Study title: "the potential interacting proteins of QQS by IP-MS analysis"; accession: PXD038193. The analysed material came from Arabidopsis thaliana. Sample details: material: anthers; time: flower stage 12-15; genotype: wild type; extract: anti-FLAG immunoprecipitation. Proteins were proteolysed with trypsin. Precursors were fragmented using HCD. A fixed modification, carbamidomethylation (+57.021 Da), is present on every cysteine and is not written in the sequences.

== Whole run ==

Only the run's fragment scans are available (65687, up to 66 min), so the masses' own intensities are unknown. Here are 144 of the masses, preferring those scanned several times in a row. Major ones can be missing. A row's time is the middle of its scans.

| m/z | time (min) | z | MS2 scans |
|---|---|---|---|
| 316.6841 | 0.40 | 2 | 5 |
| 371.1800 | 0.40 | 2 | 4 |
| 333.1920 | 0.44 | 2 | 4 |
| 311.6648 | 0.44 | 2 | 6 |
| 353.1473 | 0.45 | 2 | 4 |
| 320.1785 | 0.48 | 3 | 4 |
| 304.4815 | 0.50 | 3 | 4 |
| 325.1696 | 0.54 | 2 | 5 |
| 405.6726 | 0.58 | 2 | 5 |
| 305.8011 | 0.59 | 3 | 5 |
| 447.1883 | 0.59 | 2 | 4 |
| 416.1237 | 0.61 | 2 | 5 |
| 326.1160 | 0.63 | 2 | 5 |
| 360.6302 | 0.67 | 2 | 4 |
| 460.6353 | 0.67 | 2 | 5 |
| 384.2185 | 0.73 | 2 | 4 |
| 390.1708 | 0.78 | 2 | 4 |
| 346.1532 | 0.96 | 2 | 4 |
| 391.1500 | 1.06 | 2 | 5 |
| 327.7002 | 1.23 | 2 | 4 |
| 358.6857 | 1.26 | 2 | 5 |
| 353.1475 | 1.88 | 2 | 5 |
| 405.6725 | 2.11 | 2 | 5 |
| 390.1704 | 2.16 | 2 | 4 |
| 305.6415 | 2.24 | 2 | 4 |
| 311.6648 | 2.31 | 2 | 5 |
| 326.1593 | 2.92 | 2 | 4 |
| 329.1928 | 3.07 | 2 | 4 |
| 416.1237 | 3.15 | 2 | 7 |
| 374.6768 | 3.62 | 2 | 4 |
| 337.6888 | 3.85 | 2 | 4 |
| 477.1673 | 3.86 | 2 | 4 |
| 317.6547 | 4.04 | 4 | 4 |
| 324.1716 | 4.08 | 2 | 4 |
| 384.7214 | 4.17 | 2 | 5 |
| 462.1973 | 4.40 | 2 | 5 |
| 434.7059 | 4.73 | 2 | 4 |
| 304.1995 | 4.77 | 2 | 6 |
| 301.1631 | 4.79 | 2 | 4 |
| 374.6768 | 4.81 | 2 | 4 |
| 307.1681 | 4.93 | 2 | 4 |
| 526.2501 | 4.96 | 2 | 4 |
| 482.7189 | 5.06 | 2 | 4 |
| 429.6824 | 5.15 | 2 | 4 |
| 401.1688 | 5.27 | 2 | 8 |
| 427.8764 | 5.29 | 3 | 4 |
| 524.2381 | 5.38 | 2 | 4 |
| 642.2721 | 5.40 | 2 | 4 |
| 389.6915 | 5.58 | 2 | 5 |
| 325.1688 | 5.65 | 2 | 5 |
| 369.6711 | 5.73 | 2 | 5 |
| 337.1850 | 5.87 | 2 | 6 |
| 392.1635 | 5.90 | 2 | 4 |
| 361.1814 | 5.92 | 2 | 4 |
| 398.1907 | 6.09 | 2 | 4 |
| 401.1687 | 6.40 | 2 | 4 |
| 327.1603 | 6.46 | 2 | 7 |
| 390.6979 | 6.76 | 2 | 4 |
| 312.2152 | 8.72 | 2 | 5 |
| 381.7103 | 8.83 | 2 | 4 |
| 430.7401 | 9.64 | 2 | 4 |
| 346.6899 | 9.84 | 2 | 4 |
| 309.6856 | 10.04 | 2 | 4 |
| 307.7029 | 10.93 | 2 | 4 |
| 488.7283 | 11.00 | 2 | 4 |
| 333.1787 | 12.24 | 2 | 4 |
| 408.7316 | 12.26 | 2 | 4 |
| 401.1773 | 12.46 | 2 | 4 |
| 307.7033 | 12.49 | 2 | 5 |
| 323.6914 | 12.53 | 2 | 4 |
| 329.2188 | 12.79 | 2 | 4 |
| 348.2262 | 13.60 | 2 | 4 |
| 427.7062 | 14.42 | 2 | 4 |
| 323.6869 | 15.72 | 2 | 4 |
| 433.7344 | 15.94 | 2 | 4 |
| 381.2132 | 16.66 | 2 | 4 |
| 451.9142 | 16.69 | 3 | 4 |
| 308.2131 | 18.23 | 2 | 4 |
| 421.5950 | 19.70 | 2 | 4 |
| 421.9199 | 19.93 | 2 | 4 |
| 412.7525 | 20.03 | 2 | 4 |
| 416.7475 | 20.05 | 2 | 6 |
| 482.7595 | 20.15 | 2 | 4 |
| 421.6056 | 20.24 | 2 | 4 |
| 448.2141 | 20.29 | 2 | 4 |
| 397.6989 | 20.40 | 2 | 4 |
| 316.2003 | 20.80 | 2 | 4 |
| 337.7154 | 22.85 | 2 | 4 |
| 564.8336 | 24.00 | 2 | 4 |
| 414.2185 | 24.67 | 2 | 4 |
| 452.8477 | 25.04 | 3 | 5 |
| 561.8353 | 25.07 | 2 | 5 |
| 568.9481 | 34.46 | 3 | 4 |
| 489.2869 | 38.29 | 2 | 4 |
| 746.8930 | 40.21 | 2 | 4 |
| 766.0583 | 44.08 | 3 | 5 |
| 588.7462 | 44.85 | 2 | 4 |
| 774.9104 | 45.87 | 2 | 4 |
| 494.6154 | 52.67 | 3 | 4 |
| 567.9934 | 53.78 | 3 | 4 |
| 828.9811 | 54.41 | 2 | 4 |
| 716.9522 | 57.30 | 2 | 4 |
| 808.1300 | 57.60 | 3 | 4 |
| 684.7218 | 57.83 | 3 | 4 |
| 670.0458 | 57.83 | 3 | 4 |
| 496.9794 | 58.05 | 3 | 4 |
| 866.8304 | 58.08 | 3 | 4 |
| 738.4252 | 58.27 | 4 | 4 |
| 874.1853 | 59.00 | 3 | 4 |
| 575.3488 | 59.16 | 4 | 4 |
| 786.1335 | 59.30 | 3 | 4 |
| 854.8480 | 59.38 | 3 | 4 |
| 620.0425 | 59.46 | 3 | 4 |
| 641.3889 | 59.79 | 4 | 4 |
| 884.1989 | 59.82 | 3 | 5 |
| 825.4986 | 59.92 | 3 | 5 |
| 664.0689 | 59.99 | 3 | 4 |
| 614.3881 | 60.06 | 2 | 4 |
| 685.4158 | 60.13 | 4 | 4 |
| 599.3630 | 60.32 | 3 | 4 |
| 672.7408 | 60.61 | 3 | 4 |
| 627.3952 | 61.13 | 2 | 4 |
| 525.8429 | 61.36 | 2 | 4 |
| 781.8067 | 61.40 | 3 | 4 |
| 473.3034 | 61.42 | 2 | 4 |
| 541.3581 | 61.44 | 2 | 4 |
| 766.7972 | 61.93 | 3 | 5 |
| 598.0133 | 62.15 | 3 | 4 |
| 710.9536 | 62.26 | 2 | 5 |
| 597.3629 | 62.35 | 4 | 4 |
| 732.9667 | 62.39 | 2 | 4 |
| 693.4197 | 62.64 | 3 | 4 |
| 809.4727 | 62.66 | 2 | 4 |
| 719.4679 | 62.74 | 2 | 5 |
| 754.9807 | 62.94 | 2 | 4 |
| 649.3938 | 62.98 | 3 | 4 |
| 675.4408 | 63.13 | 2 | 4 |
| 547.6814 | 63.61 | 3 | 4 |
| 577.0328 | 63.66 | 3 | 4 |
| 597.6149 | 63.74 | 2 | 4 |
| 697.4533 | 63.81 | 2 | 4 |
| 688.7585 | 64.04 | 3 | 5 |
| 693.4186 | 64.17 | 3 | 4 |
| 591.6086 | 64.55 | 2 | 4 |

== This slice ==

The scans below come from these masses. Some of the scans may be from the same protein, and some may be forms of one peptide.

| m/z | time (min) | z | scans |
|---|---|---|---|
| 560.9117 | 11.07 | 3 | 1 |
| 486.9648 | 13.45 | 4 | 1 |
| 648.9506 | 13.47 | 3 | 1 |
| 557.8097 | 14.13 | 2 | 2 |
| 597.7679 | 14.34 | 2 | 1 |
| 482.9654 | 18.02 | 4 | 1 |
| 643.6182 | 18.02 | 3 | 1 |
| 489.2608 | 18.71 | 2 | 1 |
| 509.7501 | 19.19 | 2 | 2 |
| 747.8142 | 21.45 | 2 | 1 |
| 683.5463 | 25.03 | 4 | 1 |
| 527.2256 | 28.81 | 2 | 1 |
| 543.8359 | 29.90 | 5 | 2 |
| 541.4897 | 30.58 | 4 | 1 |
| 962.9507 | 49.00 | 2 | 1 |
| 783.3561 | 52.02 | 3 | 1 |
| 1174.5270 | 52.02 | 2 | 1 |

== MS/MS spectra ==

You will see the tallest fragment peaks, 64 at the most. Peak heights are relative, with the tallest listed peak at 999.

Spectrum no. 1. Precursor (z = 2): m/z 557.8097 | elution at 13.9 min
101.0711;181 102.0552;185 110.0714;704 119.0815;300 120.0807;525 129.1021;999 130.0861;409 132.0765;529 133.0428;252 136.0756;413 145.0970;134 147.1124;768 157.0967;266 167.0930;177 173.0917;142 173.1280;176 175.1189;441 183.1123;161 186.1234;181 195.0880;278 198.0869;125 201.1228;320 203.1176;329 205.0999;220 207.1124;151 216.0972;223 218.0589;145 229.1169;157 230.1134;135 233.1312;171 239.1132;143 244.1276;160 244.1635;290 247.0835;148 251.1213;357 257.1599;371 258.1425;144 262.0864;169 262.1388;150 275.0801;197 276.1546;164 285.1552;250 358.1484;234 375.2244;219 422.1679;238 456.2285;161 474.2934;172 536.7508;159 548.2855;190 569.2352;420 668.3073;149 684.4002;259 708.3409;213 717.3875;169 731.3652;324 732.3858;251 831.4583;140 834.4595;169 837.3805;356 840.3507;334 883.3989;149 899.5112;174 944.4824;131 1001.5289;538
Peptide matches:
1. IDGQQVVVEK 99%
Annotated peaks: 129.1021 [y1-H2O]; 147.1124 [y1]; 1001.5289 [y9]; 130.0861 [y1-NH3]; 201.1228 [a2]; 684.4002 [y6-NH3]; 375.2244 [y3]; 102.0552 [immonium E]; 101.0711 [immonium Q]; 474.2934 [y4]; 276.1546 [y2]; 229.1169 [b2]; 258.1425 [a3]

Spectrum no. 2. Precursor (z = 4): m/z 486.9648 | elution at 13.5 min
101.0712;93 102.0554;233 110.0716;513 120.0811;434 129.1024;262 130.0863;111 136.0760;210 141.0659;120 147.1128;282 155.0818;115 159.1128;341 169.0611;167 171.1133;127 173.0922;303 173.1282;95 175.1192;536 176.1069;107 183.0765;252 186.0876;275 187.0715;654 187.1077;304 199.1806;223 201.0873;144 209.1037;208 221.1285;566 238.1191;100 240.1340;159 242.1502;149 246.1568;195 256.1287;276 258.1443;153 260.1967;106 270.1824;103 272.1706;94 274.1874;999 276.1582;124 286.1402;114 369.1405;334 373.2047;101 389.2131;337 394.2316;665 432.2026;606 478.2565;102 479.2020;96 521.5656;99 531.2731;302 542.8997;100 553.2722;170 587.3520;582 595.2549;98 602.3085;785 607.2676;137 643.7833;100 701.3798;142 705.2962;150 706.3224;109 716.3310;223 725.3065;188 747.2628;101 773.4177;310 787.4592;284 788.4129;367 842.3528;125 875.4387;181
Peptide matches:
1. TFAHDSPSLM[+15.9949]HDCASPR 75%
Annotated peaks: 221.1285 [a2]; 175.1192 [y1]; 110.0716 [immonium H]; 120.0811 [immonium F]; 705.2962 [y6]; 842.3528 [y7]; 643.7833 [y11(2+)]; 595.2549 [y10(2+)]; 272.1706 [y2]

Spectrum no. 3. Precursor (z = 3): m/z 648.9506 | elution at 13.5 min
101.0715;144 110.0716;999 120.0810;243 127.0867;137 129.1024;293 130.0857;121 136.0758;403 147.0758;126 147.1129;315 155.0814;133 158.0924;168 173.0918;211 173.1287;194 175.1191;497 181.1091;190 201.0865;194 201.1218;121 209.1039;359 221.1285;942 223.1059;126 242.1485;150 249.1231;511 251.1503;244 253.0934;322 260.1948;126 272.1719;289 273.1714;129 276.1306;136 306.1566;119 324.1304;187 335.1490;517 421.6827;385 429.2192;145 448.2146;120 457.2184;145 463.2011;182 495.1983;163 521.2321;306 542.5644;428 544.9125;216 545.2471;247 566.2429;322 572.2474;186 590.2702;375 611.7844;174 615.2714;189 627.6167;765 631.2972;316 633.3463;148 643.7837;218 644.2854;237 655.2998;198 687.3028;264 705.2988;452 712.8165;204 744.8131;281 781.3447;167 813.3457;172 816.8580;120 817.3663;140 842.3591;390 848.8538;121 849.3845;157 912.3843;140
Peptide matches:
1. TFAHDSPSLM[+15.9949]HDCASPR 99%
Annotated peaks: 110.0716 [immonium H]; 221.1285 [a2]; 627.6167 [p-CH4SO(3+)]; 249.1231 [b2]; 175.1191 [y1]; 705.2988 [y6]; 542.5644 [y14(3+)]; 842.3591 [y7]; 421.6827 [y7(2+)]; 590.2702 [y5]; 209.1039 [internal AH]; 253.0934 [internal HD]; 566.2429 [y15(3+)]; 272.1719 [y2]; 744.8131 [y13(2+)]; 687.3028 [y12(2+)]; 120.0810 [immonium F]; 644.2854 [y11(2+) M+1]; 643.7837 [y11(2+)]; 712.8165 [y13-CH4SO(2+)]; 655.2998 [y12-CH4SO(2+)]; 173.1287 [internal SL-CO]; 181.1091 [internal AH-CO]; 615.2714 [y16(3+)]; 324.1304 [internal AHD]; 572.2474 [b5]; 463.2011 [y8-CH4SO(2+)]; 611.7844 [y11-CH4SO(2+)]; 813.3457 [y14(2+)]; 158.0924 [y1-NH3]; 781.3447 [y14-CH4SO(2+)]; 495.1983 [y8(2+)]; 457.2184 [b4]; 817.3663 [y15-CH4SO(2+) M+1]; 848.8538 [y15(2+)]; 201.1218 [internal SL]; 816.8580 [y15-CH4SO(2+)]

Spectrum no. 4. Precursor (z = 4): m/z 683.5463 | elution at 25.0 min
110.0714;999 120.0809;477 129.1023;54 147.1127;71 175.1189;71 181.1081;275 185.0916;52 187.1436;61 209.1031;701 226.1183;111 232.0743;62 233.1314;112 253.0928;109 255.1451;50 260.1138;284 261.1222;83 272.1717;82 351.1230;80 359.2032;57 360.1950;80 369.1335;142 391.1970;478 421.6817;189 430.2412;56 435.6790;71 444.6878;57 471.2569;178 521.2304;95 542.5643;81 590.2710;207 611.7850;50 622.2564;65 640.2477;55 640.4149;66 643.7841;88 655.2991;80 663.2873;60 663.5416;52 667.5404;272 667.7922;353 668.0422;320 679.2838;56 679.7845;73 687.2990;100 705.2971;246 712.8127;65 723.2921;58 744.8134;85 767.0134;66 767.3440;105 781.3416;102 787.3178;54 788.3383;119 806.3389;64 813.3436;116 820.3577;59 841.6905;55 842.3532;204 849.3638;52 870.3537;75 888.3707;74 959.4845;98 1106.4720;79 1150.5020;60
Compared with scan 3, this peptide measures about 786.33 Da heavier. The peaks in common include scan 3's y6, y7, y7(2+), y11(2+), y12(2+), y13(2+), y14(2+) and y14(3+).
Peptide matches:
1. HACPSSFTFAHDSPSLM[+15.9949]HDCASPR 90%
Annotated peaks: 110.0714 [immonium H]; 209.1031 [b2]; 120.0809 [immonium F]; 667.7922 [p-CH4SO(4+) M+1]; 668.0422 [p-CH4SO(4+) M+2]; 181.1081 [a2]; 667.5404 [p-CH4SO(4+)]; 705.2971 [y6]; 590.2710 [y5]; 842.3532 [y7]; 421.6817 [y7(2+)]; 369.1335 [b3]; 788.3383 [y21(3+)]; 813.3436 [y14(2+)]; 253.0928 [internal HD]; 781.3416 [y14-CH4SO(2+)]; 687.2990 [y12(2+)]; 643.7841 [y11(2+)]; 744.8134 [y13(2+)]; 272.1717 [y2]; 542.5643 [y14(3+)]; 351.1230 [b3-H2O]; 655.2991 [y12-CH4SO(2+)]; 1106.4720 [b10]; 870.3537 [b8-H2O]; 888.3707 [b8]; 679.7845 [b12(2+)]; 175.1189 [y1]; 435.6790 [b8-H2O(2+)]; 712.8127 [y13-CH4SO(2+)]; 806.3389 [b15-H2O(2+)]; 232.0743 [internal AC]; 723.2921 [b13(2+)]; 444.6878 [b8(2+)]; 359.2032 [y3]; 679.2838 [p-NH3(4+)]; 430.2412 [y4]; 640.2477 [b6]; 841.6905 [y22(3+)]; 787.3178 [b7]; 185.0916 [internal PS]; 255.1451 [y2-NH3]; 611.7850 [y11-CH4SO(2+)]

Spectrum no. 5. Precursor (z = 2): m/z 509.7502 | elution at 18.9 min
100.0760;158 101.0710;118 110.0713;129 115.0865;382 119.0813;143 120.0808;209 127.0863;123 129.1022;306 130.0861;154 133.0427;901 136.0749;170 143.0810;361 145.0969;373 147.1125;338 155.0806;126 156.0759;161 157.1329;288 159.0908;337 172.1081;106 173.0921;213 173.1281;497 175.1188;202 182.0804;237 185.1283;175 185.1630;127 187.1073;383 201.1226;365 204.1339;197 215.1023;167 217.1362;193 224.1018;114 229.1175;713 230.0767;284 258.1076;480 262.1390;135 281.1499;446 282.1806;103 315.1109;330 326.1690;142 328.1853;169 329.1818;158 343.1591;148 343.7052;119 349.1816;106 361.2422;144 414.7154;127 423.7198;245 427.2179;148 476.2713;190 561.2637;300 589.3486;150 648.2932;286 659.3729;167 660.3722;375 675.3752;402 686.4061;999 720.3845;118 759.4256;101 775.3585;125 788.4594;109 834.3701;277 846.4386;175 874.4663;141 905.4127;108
Peptide matches:
1. IAWSPDSSR 90%
Annotated peaks: 159.0908 [immonium W]; 561.2637 [y5]; 157.1329 [a2]; 648.2932 [y6]; 834.3701 [y7]; 175.1188 [y1]; 185.1283 [b2]; 905.4127 [y8]; 349.1816 [y3]

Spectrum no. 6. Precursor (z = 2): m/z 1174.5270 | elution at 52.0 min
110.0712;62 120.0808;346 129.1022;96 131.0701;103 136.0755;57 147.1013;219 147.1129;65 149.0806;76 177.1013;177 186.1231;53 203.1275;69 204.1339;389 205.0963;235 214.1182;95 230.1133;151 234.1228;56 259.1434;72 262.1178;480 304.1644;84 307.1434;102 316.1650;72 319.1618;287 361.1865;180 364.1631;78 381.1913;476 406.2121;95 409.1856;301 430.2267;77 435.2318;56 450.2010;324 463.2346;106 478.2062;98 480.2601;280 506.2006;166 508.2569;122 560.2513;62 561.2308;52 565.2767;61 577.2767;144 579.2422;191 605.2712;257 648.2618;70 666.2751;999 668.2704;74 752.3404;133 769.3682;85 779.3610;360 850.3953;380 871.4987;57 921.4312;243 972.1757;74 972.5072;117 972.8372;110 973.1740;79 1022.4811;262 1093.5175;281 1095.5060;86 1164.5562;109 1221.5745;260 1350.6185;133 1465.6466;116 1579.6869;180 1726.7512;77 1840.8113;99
Peptide matches:
1. GFGFVNFNDEGAATAAISEMDGK 99%
Annotated peaks: 666.2751 [y6]; 262.1178 [b3]; 381.1913 [a4]; 204.1339 [y2]; 850.3953 [y8]; 779.3610 [y7]; 120.0808 [immonium F]; 450.2010 [y4]; 409.1856 [b4]; 319.1618 [y3]; 1093.5175 [y11]; 480.2601 [a5]; 1022.4811 [y10]; 1221.5745 [y13]; 605.2712 [b6-NH3]; 921.4312 [y9]; 205.0963 [b2]; 579.2422 [y5]; 1579.6869 [y16]; 361.1865 [internal FVN]; 177.1013 [a2]; 752.3404 [b7-NH3]; 1350.6185 [y14]; 508.2569 [b5]; 1465.6466 [y15]; 1164.5562 [y12]; 1840.8113 [y18]; 129.1022 [y1-H2O]; 214.1182 [internal VN]; 769.3682 [b7]; 304.1644 [internal GFV]; 1726.7512 [y17]; 648.2618 [y6-H2O]; 147.1129 [y1]; 234.1228 [a3]; 186.1231 [y2-H2O]; 561.2308 [y5-H2O]

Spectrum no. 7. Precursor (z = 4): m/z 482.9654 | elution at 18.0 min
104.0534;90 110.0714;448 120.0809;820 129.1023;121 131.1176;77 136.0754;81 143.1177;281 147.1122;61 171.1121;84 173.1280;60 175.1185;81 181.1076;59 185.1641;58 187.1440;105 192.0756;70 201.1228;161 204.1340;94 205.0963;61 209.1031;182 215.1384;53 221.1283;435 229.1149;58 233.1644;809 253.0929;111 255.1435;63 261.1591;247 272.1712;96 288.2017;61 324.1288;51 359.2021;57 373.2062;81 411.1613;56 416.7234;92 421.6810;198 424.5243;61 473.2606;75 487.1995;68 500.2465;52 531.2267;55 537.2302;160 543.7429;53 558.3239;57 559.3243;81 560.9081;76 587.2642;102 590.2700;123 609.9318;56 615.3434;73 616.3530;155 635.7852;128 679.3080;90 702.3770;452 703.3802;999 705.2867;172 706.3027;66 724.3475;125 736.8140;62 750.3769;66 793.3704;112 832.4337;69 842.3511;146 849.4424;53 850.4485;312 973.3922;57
Relative to scan 3, the neutral mass is about 16.00 Da lighter. The peaks in common include that scan's y1, y2, y5, y6, y7 and y7(2+). Shifted by that mass, divided by the ion's charge: scan 3's y8(2+) to 487.1995, y11(2+) to 635.7852, y12(2+) to 679.3080, y13(2+) to 736.8140, y14(3+) to 537.2302.
Peptide matches:
1. TFAHDSPSLMHDCASPR 99%
Annotated peaks: 120.0809 [immonium F]; 110.0714 [immonium H]; 221.1283 [a2]; 421.6810 [y7(2+)]; 705.2867 [y6]; 537.2302 [y14(3+)]; 842.3511 [y7]; 635.7852 [y11(2+)]; 590.2700 [y5]; 587.2642 [y10(2+)]; 272.1712 [y2]; 104.0534 [immonium M]; 679.3080 [y12(2+)]; 175.1185 [y1]; 560.9081 [y15(3+)]; 487.1995 [y8(2+)]; 255.1435 [y2-NH3]; 736.8140 [y13(2+)]; 229.1149 [b4(2+)]; 359.2021 [y3]; 973.3922 [y8]; 609.9318 [y16(3+)]; 411.1613 [internal AHDS]; 543.7429 [y9(2+)]; 324.1288 [internal AHD]

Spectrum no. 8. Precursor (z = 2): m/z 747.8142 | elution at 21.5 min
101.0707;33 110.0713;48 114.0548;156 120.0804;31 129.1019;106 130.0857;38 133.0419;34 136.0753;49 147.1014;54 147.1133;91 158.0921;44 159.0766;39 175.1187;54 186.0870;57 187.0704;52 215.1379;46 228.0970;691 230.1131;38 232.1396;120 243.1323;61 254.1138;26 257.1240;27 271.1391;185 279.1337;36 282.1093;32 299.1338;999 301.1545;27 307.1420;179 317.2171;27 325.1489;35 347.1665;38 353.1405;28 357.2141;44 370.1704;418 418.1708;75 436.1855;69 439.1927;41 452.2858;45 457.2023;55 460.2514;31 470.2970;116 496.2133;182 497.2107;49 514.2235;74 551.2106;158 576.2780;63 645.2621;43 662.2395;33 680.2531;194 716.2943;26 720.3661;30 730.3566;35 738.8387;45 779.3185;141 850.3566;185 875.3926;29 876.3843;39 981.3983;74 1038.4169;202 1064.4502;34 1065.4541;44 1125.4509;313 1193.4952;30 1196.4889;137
Peptide matches:
1. [+42.0106]-ANAASGMAVEDECK 99%
Annotated peaks: 299.1338 [b3]; 228.0970 [b2]; 370.1704 [b4]; 1125.4509 [y10]; 1038.4169 [y9]; 680.2531 [y5]; 850.3566 [y7]; 271.1391 [a3]; 496.2133 [b6-H2O]; 307.1420 [y2]; 551.2106 [y4]; 114.0548 [b1]; 779.3185 [y6]; 1196.4889 [y11]; 129.1019 [y1-H2O]; 147.1133 [y1]; 418.1708 [y3-H2O]; 981.3983 [y8]; 514.2235 [b6]; 436.1855 [y3]; 186.0870 [internal NA]; 457.2023 [b5]; 158.0921 [internal NA-CO]; 645.2621 [b7]; 439.1927 [b5-H2O]; 159.0766 [internal AS]; 230.1131 [internal AAS]; 130.0857 [y1-NH3]; 133.0419 [immonium C(cam)]; 662.2395 [y5-H2O]; 282.1093 [b3-NH3]; 353.1405 [b4-NH3]; 257.1240 [internal NAA]; 716.2943 [b8]

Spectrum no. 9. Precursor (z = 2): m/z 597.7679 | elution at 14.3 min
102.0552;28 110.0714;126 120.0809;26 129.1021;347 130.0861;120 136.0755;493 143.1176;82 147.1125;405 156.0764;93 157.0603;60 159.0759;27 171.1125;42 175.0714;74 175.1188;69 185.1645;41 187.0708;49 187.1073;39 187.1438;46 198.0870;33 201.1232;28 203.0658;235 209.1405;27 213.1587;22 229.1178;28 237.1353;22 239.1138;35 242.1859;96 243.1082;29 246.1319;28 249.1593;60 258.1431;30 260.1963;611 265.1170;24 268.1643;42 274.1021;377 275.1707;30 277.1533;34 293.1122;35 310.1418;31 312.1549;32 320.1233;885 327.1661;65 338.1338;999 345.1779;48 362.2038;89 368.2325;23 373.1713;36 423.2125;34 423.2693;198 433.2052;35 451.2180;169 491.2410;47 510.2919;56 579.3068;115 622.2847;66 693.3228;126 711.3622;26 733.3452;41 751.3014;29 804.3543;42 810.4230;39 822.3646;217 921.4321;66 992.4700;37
Peptide matches:
1. SDAVEAMESQK 99%
Annotated peaks: 147.1125 [y1]; 274.1021 [b3]; 129.1021 [y1-H2O]; 203.0658 [b2]; 822.3646 [y7]; 693.3228 [y6]; 130.0861 [y1-NH3]; 362.2038 [y3]; 175.0714 [a2]; 921.4321 [y8]; 622.2847 [y5]; 345.1779 [y3-NH3]; 491.2410 [y4]; 804.3543 [y7-H2O]; 992.4700 [y9]; 373.1713 [b4]; 275.1707 [y2]; 258.1431 [y2-NH3]; 102.0552 [immonium E]

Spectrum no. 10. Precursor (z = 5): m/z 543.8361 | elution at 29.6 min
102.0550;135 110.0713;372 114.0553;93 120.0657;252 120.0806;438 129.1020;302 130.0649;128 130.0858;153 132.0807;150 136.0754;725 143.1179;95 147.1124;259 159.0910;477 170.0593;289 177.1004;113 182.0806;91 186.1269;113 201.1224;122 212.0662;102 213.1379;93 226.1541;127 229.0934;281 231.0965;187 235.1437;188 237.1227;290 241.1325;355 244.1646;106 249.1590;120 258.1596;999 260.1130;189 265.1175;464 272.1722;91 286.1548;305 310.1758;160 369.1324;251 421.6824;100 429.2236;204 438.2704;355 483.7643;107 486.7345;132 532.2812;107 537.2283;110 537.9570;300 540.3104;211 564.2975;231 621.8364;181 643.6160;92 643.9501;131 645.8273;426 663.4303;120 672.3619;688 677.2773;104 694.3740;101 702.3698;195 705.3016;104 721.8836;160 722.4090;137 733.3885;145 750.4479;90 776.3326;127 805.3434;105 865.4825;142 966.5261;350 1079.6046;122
Relative to scan 4, the neutral mass is about 16.01 Da lighter. Shared peaks include scan 4's b3, y2, y6 and y7(2+). Shifted by that mass, divided by the ion's charge: that scan's y14(2+) to 805.3434, y14(3+) to 537.2283.
Peptide matches:
1. HACPSSFTFAHDSPSLMHDCASPR 90%
Annotated peaks: 120.0806 [immonium F]; 110.0713 [immonium H]; 369.1324 [b3]; 643.9501 [y17(3+) M+1]; 537.2283 [y14(3+)]; 805.3434 [y14(2+)]; 705.3016 [y6]; 421.6824 [y7(2+)]; 643.6160 [y17(3+)]; 272.1722 [y2]
Probable second peptide in the scan: WVTYITDSPKPPPK [z=3] - 147.1124 [y1]; 244.1646 [y2]; 286.1548 [b2]; 438.2704 [y4]; 750.4479 [y7]; 966.5261 [y9]; 1079.6046 [y10]

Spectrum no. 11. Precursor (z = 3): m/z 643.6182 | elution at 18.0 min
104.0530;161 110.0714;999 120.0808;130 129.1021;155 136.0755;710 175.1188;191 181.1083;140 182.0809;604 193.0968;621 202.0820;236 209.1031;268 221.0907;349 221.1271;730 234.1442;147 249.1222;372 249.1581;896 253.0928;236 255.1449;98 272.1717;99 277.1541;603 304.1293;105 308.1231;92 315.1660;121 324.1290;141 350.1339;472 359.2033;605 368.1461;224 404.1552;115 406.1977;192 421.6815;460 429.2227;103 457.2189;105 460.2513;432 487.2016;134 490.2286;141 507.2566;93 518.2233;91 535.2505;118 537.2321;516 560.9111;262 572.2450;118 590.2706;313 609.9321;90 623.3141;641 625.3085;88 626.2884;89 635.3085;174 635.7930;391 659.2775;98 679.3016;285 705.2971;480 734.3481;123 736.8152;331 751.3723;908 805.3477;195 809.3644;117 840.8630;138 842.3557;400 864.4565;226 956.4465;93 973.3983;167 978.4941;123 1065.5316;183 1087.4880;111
Same neutral mass as scan 7, at another charge and at about the same time. The peaks in common include that scan's y7(2+), y8, y8(2+), y12(2+), y13(2+), y14(3+), y15(3+) and y16(3+).
Peptide matches:
1. TFAHDSPSLMHDCASPR 99%
Annotated peaks: 110.0714 [immonium H]; 221.1271 [a2]; 359.2033 [y3]; 537.2321 [y14(3+)]; 705.2971 [y6]; 421.6815 [y7(2+)]; 842.3557 [y7]; 249.1222 [b2]; 736.8152 [y13(2+)]; 590.2706 [y5]; 679.3016 [y12(2+)]; 209.1031 [internal AH]; 560.9111 [y15(3+)]; 253.0928 [internal HD]; 805.3477 [y14(2+)]; 175.1188 [y1]; 973.3983 [y8]; 104.0530 [immonium M]; 324.1290 [internal AHD]; 181.1083 [internal AH-CO]; 840.8630 [y15(2+)]; 487.2016 [y8(2+)]; 120.0808 [immonium F]; 572.2450 [b5]; 1087.4880 [b10]; 457.2189 [b4]; 429.2227 [a4]; 272.1717 [y2]; 255.1449 [y2-NH3]; 659.2775 [b6]; 956.4465 [b9]; 609.9321 [y16(3+)]

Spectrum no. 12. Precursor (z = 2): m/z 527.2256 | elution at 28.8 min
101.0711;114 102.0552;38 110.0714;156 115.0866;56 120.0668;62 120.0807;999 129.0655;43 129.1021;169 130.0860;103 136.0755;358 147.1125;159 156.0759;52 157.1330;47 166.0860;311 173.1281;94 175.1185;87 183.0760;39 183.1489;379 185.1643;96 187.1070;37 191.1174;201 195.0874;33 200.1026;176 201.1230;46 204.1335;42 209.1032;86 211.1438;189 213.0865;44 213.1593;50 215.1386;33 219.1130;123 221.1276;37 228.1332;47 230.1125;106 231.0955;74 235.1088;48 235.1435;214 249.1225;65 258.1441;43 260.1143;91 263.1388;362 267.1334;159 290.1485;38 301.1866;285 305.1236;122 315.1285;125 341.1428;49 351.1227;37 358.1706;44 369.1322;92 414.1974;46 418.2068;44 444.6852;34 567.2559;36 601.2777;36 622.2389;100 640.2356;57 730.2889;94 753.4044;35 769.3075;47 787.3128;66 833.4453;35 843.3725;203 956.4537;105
Relative to scan 4, this peptide measures about 1677.72 Da lighter. The peaks in common include scan 4's b2, b3, b7 and b8(2+).
Peptide matches:
1. HACPSSFTF 99%
Annotated peaks: 120.0807 [immonium F]; 166.0860 [y1]; 267.1334 [y2]; 110.0714 [immonium H]; 622.2389 [b6-H2O]; 369.1322 [b3]; 209.1032 [b2]; 787.3128 [b7]; 249.1225 [y2-H2O]; 341.1428 [a3]; 769.3075 [b7-H2O]; 414.1974 [y3]; 351.1227 [b3-H2O]; 444.6852 [b8(2+)]

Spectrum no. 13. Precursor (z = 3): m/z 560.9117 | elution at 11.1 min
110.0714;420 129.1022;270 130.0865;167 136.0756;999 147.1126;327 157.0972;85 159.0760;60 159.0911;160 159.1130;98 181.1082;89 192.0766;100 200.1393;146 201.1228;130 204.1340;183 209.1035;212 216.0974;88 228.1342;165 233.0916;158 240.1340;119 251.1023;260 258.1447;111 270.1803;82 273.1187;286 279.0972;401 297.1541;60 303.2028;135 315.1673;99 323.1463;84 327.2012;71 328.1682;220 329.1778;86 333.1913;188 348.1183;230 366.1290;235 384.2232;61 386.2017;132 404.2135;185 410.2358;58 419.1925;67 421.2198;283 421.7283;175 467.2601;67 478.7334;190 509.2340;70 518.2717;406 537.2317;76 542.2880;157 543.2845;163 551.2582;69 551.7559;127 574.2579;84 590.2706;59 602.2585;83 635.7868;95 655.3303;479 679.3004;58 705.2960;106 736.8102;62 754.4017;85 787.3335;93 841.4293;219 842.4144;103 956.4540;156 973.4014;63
Compared with scan 7, this peptide measures about 248.12 Da lighter. Shared peaks include that scan's y5, y6, y8, y11(2+), y12(2+) and y13(2+).
Peptide matches:
1. AHDSPSLMHDCASPR 85%
Annotated peaks: 110.0714 [immonium H]; 209.1035 [b2]; 705.2960 [y6]; 635.7868 [y11(2+)]; 181.1082 [a2]; 537.2317 [b10-H2O(2+)]; 973.4014 [y8]; 736.8102 [y13(2+)]; 590.2706 [y5]; 679.3004 [y12(2+)]

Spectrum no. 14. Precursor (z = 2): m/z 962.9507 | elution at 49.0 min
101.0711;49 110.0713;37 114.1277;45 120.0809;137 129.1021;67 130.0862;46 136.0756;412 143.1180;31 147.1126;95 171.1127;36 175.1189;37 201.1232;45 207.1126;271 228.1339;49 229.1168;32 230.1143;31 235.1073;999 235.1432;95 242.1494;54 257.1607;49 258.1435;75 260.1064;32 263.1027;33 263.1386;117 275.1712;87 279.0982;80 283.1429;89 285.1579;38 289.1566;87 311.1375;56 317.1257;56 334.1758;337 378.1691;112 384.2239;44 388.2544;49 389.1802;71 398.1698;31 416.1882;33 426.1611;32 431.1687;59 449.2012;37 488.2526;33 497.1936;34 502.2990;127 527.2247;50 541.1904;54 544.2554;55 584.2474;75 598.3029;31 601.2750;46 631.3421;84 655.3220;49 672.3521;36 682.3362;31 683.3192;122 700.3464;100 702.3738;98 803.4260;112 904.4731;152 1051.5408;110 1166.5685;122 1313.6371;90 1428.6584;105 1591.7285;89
Peptide matches:
1. YAVYDFDFTTAENIQK 99%
Annotated peaks: 235.1073 [b2]; 136.0756 [immonium Y]; 334.1758 [b3]; 207.1126 [a2]; 904.4731 [y8]; 120.0809 [immonium F]; 502.2990 [y4]; 1166.5685 [y10]; 263.1386 [internal VY]; 803.4260 [y7]; 1051.5408 [y9]; 1428.6584 [y12]; 702.3738 [y6]; 235.1432 [internal VY-CO]; 147.1126 [y1]; 1313.6371 [y11]; 1591.7285 [y13]; 275.1712 [y2]; 631.3421 [y5]; 279.0982 [internal YD]; 258.1435 [y2-NH3]; 129.1021 [y1-H2O]; 541.1904 [internal YDFD]; 242.1494 [internal IQ]; 388.2544 [y3]; 101.0711 [immonium Q]; 257.1607 [y2-H2O]; 228.1339 [internal NI]; 130.0862 [y1-NH3]; 449.2012 [internal AVYD]; 171.1127 [internal AV]; 263.1027 [internal DF]; 143.1180 [internal AV-CO]

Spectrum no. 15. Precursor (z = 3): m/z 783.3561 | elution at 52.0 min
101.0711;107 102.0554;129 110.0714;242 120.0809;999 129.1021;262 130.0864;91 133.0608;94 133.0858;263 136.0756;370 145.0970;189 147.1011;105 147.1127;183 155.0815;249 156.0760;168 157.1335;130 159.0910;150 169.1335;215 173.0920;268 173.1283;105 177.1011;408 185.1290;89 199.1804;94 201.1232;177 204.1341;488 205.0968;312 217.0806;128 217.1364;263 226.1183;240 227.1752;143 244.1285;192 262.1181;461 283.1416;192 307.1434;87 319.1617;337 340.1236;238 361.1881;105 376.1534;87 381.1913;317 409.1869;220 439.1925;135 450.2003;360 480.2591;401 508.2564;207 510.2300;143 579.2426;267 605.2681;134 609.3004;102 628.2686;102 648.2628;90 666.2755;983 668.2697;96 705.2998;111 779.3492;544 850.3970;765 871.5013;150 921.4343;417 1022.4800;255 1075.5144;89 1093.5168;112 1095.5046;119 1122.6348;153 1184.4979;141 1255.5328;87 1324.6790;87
Same neutral mass as scan 6, at another charge and at about the same time. Shared peaks include scan 6's y3, y4, y5, y6, y8, y9, y10 and y11.
Peptide matches:
1. GFGFVNFNDEGAATAAISEMDGK 99%
Annotated peaks: 120.0809 [immonium F]; 666.2755 [y6]; 850.3970 [y8]; 204.1341 [y2]; 262.1181 [b3]; 921.4343 [y9]; 177.1011 [a2]; 480.2591 [a5]; 450.2003 [y4]; 319.1617 [y3]; 381.1913 [a4]; 205.0968 [b2]; 173.0920 [internal AT]; 579.2426 [y5]; 129.1021 [y1-H2O]; 1022.4800 [y10]; 155.0815 [internal AT-H2O]; 226.1183 [internal AAT-H2O]; 409.1869 [b4]; 508.2564 [b5]; 244.1285 [internal AAT]; 145.0970 [internal AT-CO]; 147.1127 [y1]; 201.1232 [internal IS]; 1184.4979 [b11]; 605.2681 [b6-NH3]; 157.1335 [internal AI-CO]; 102.0554 [immonium E]; 217.0806 [internal SE]; 1093.5168 [y11]; 173.1283 [internal IS-CO]; 361.1881 [internal FVN]; 130.0864 [y1-NH3]; 648.2628 [y6-H2O]; 185.1290 [internal AI]; 1075.5144 [y11-H2O]; 1255.5328 [b12]

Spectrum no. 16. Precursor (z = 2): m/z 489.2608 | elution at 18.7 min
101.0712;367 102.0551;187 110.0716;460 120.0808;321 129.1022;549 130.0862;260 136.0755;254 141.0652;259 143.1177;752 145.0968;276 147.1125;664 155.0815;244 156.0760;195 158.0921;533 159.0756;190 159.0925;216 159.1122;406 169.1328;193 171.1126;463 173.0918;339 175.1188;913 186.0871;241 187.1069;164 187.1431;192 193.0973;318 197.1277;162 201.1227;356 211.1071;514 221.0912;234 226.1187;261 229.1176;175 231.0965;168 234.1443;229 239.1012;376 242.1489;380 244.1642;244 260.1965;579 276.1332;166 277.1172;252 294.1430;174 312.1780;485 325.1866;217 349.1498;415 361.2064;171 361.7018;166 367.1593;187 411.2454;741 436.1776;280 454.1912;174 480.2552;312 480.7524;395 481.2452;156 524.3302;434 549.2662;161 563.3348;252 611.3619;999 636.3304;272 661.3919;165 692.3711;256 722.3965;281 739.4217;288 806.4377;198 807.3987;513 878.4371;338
Peptide matches:
1. VADEFIQR 90%
Annotated peaks: 175.1188 [y1]; 143.1177 [a2]; 158.0921 [y1-NH3]; 807.3987 [y6]; 171.1126 [b2]; 101.0712 [immonium Q]; 878.4371 [y7]; 120.0808 [immonium F]; 480.2552 [p-H2O(2+)]; 692.3711 [y5]; 563.3348 [y4]; 102.0551 [immonium E]

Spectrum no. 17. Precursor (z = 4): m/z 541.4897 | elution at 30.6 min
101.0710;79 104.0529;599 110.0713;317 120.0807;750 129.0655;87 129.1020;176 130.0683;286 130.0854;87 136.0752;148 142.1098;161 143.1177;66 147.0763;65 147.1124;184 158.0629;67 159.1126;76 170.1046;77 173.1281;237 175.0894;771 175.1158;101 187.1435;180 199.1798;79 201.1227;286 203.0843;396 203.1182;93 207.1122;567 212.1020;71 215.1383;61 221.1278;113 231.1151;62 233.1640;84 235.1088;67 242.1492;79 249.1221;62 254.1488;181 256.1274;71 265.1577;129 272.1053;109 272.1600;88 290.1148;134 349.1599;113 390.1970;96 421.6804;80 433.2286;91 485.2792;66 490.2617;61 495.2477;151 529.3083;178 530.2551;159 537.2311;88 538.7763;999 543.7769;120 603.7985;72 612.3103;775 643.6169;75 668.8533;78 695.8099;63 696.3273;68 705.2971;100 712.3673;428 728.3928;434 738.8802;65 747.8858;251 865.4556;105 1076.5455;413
Peptide matches: not identified

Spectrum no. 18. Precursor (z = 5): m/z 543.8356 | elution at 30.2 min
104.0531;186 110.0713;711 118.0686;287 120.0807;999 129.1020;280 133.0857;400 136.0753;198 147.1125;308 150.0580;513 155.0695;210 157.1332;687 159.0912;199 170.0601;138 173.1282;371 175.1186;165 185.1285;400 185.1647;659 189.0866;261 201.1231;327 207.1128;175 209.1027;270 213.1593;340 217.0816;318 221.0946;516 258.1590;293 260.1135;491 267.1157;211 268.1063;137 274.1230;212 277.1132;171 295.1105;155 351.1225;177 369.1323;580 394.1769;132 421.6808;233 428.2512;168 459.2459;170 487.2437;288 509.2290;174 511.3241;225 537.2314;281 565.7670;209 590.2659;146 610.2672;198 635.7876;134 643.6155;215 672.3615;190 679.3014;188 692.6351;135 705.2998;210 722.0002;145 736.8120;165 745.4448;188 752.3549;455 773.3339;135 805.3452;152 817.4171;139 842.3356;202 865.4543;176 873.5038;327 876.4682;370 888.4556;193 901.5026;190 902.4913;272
The same precursor as scan 10. Shared peaks include that scan's b3, y6, y7(2+), y14(2+), y14(3+) and y17(3+).
Peptide matches:
1. HACPSSFTFAHDSPSLMHDCASPR 99%
Annotated peaks: 120.0807 [immonium F]; 110.0713 [immonium H]; 369.1323 [b3]; 537.2314 [y14(3+)]; 209.1027 [b2]; 421.6808 [y7(2+)]; 643.6155 [y17(3+)]; 705.2998 [y6]; 679.3014 [y12(2+)]; 104.0531 [immonium M]; 351.1225 [b3-H2O]; 207.1128 [y4-NH3(2+)]; 277.1132 [b5(2+)]; 175.1186 [y1]; 736.8120 [y13(2+)]; 805.3452 [y14(2+)]; 590.2659 [y5]; 268.1063 [b5-H2O(2+)]; 692.6351 [y18(3+)]; 635.7876 [y11(2+)]

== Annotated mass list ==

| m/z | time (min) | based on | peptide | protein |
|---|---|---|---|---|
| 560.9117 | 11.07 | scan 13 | AHDSPSLMHDCASPR | Pathogenesis-related thaumatin superfamily protein (A0A1P8B068) |
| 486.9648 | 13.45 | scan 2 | TFAHDSPSLM[+15.9949]HDCASPR (uncertain) | Pathogenesis-related thaumatin superfamily protein (A0A1P8B068), if the peptide is right |
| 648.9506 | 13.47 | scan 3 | TFAHDSPSLM[+15.9949]HDCASPR | Pathogenesis-related thaumatin superfamily protein (A0A1P8B068) |
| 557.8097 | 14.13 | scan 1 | IDGQQVVVEK | ADF12 (or a close relative) |
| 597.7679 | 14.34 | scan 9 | SDAVEAMESQK | At2g21870 |
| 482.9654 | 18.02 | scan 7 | TFAHDSPSLMHDCASPR | Pathogenesis-related thaumatin superfamily protein (A0A1P8B068) |
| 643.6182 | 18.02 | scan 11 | TFAHDSPSLMHDCASPR | Pathogenesis-related thaumatin superfamily protein (A0A1P8B068) |
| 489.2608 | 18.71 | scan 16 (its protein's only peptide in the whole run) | VADEFIQR | OTU4 (rests on one peptide) |
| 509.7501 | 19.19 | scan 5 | IAWSPDSSR | ADF12 (or a close relative) |
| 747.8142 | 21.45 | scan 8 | [+42.0106]-ANAASGMAVEDECK | ADF12 (or a close relative) |
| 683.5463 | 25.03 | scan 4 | HACPSSFTFAHDSPSLM[+15.9949]HDCASPR | Pathogenesis-related thaumatin superfamily protein (A0A1P8B068) |
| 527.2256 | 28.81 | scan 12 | HACPSSFTF | Pathogenesis-related thaumatin superfamily protein (A0A1P8B068) |
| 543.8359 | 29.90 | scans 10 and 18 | HACPSSFTFAHDSPSLMHDCASPR | Pathogenesis-related thaumatin superfamily protein (A0A1P8B068) |
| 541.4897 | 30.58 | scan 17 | unknown | - |
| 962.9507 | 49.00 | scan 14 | YAVYDFDFTTAENIQK | ADF12 |
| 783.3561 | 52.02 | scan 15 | GFGFVNFNDEGAATAAISEMDGK | RBG2 |
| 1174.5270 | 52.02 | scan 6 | GFGFVNFNDEGAATAAISEMDGK | RBG2 |

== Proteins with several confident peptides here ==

- Scans 1, 5, 8 and 14: 4 peptides of Actin-depolymerizing factor 12 (ADF12, Q8LFH6). These scans cover residues 2-15, 34-43, 65-80 and 86-94 of its 137 residues. 3 of the peptides could also come from a close relative.
- Scans 3, 4, 7, 10, 11, 12, 13 and 18: 4 peptides of Pathogenesis-related thaumatin superfamily protein (At2g28790, A0A1P8B068). These scans cover residues 243-266 of its 274 residues. Scan 2 may belong here too.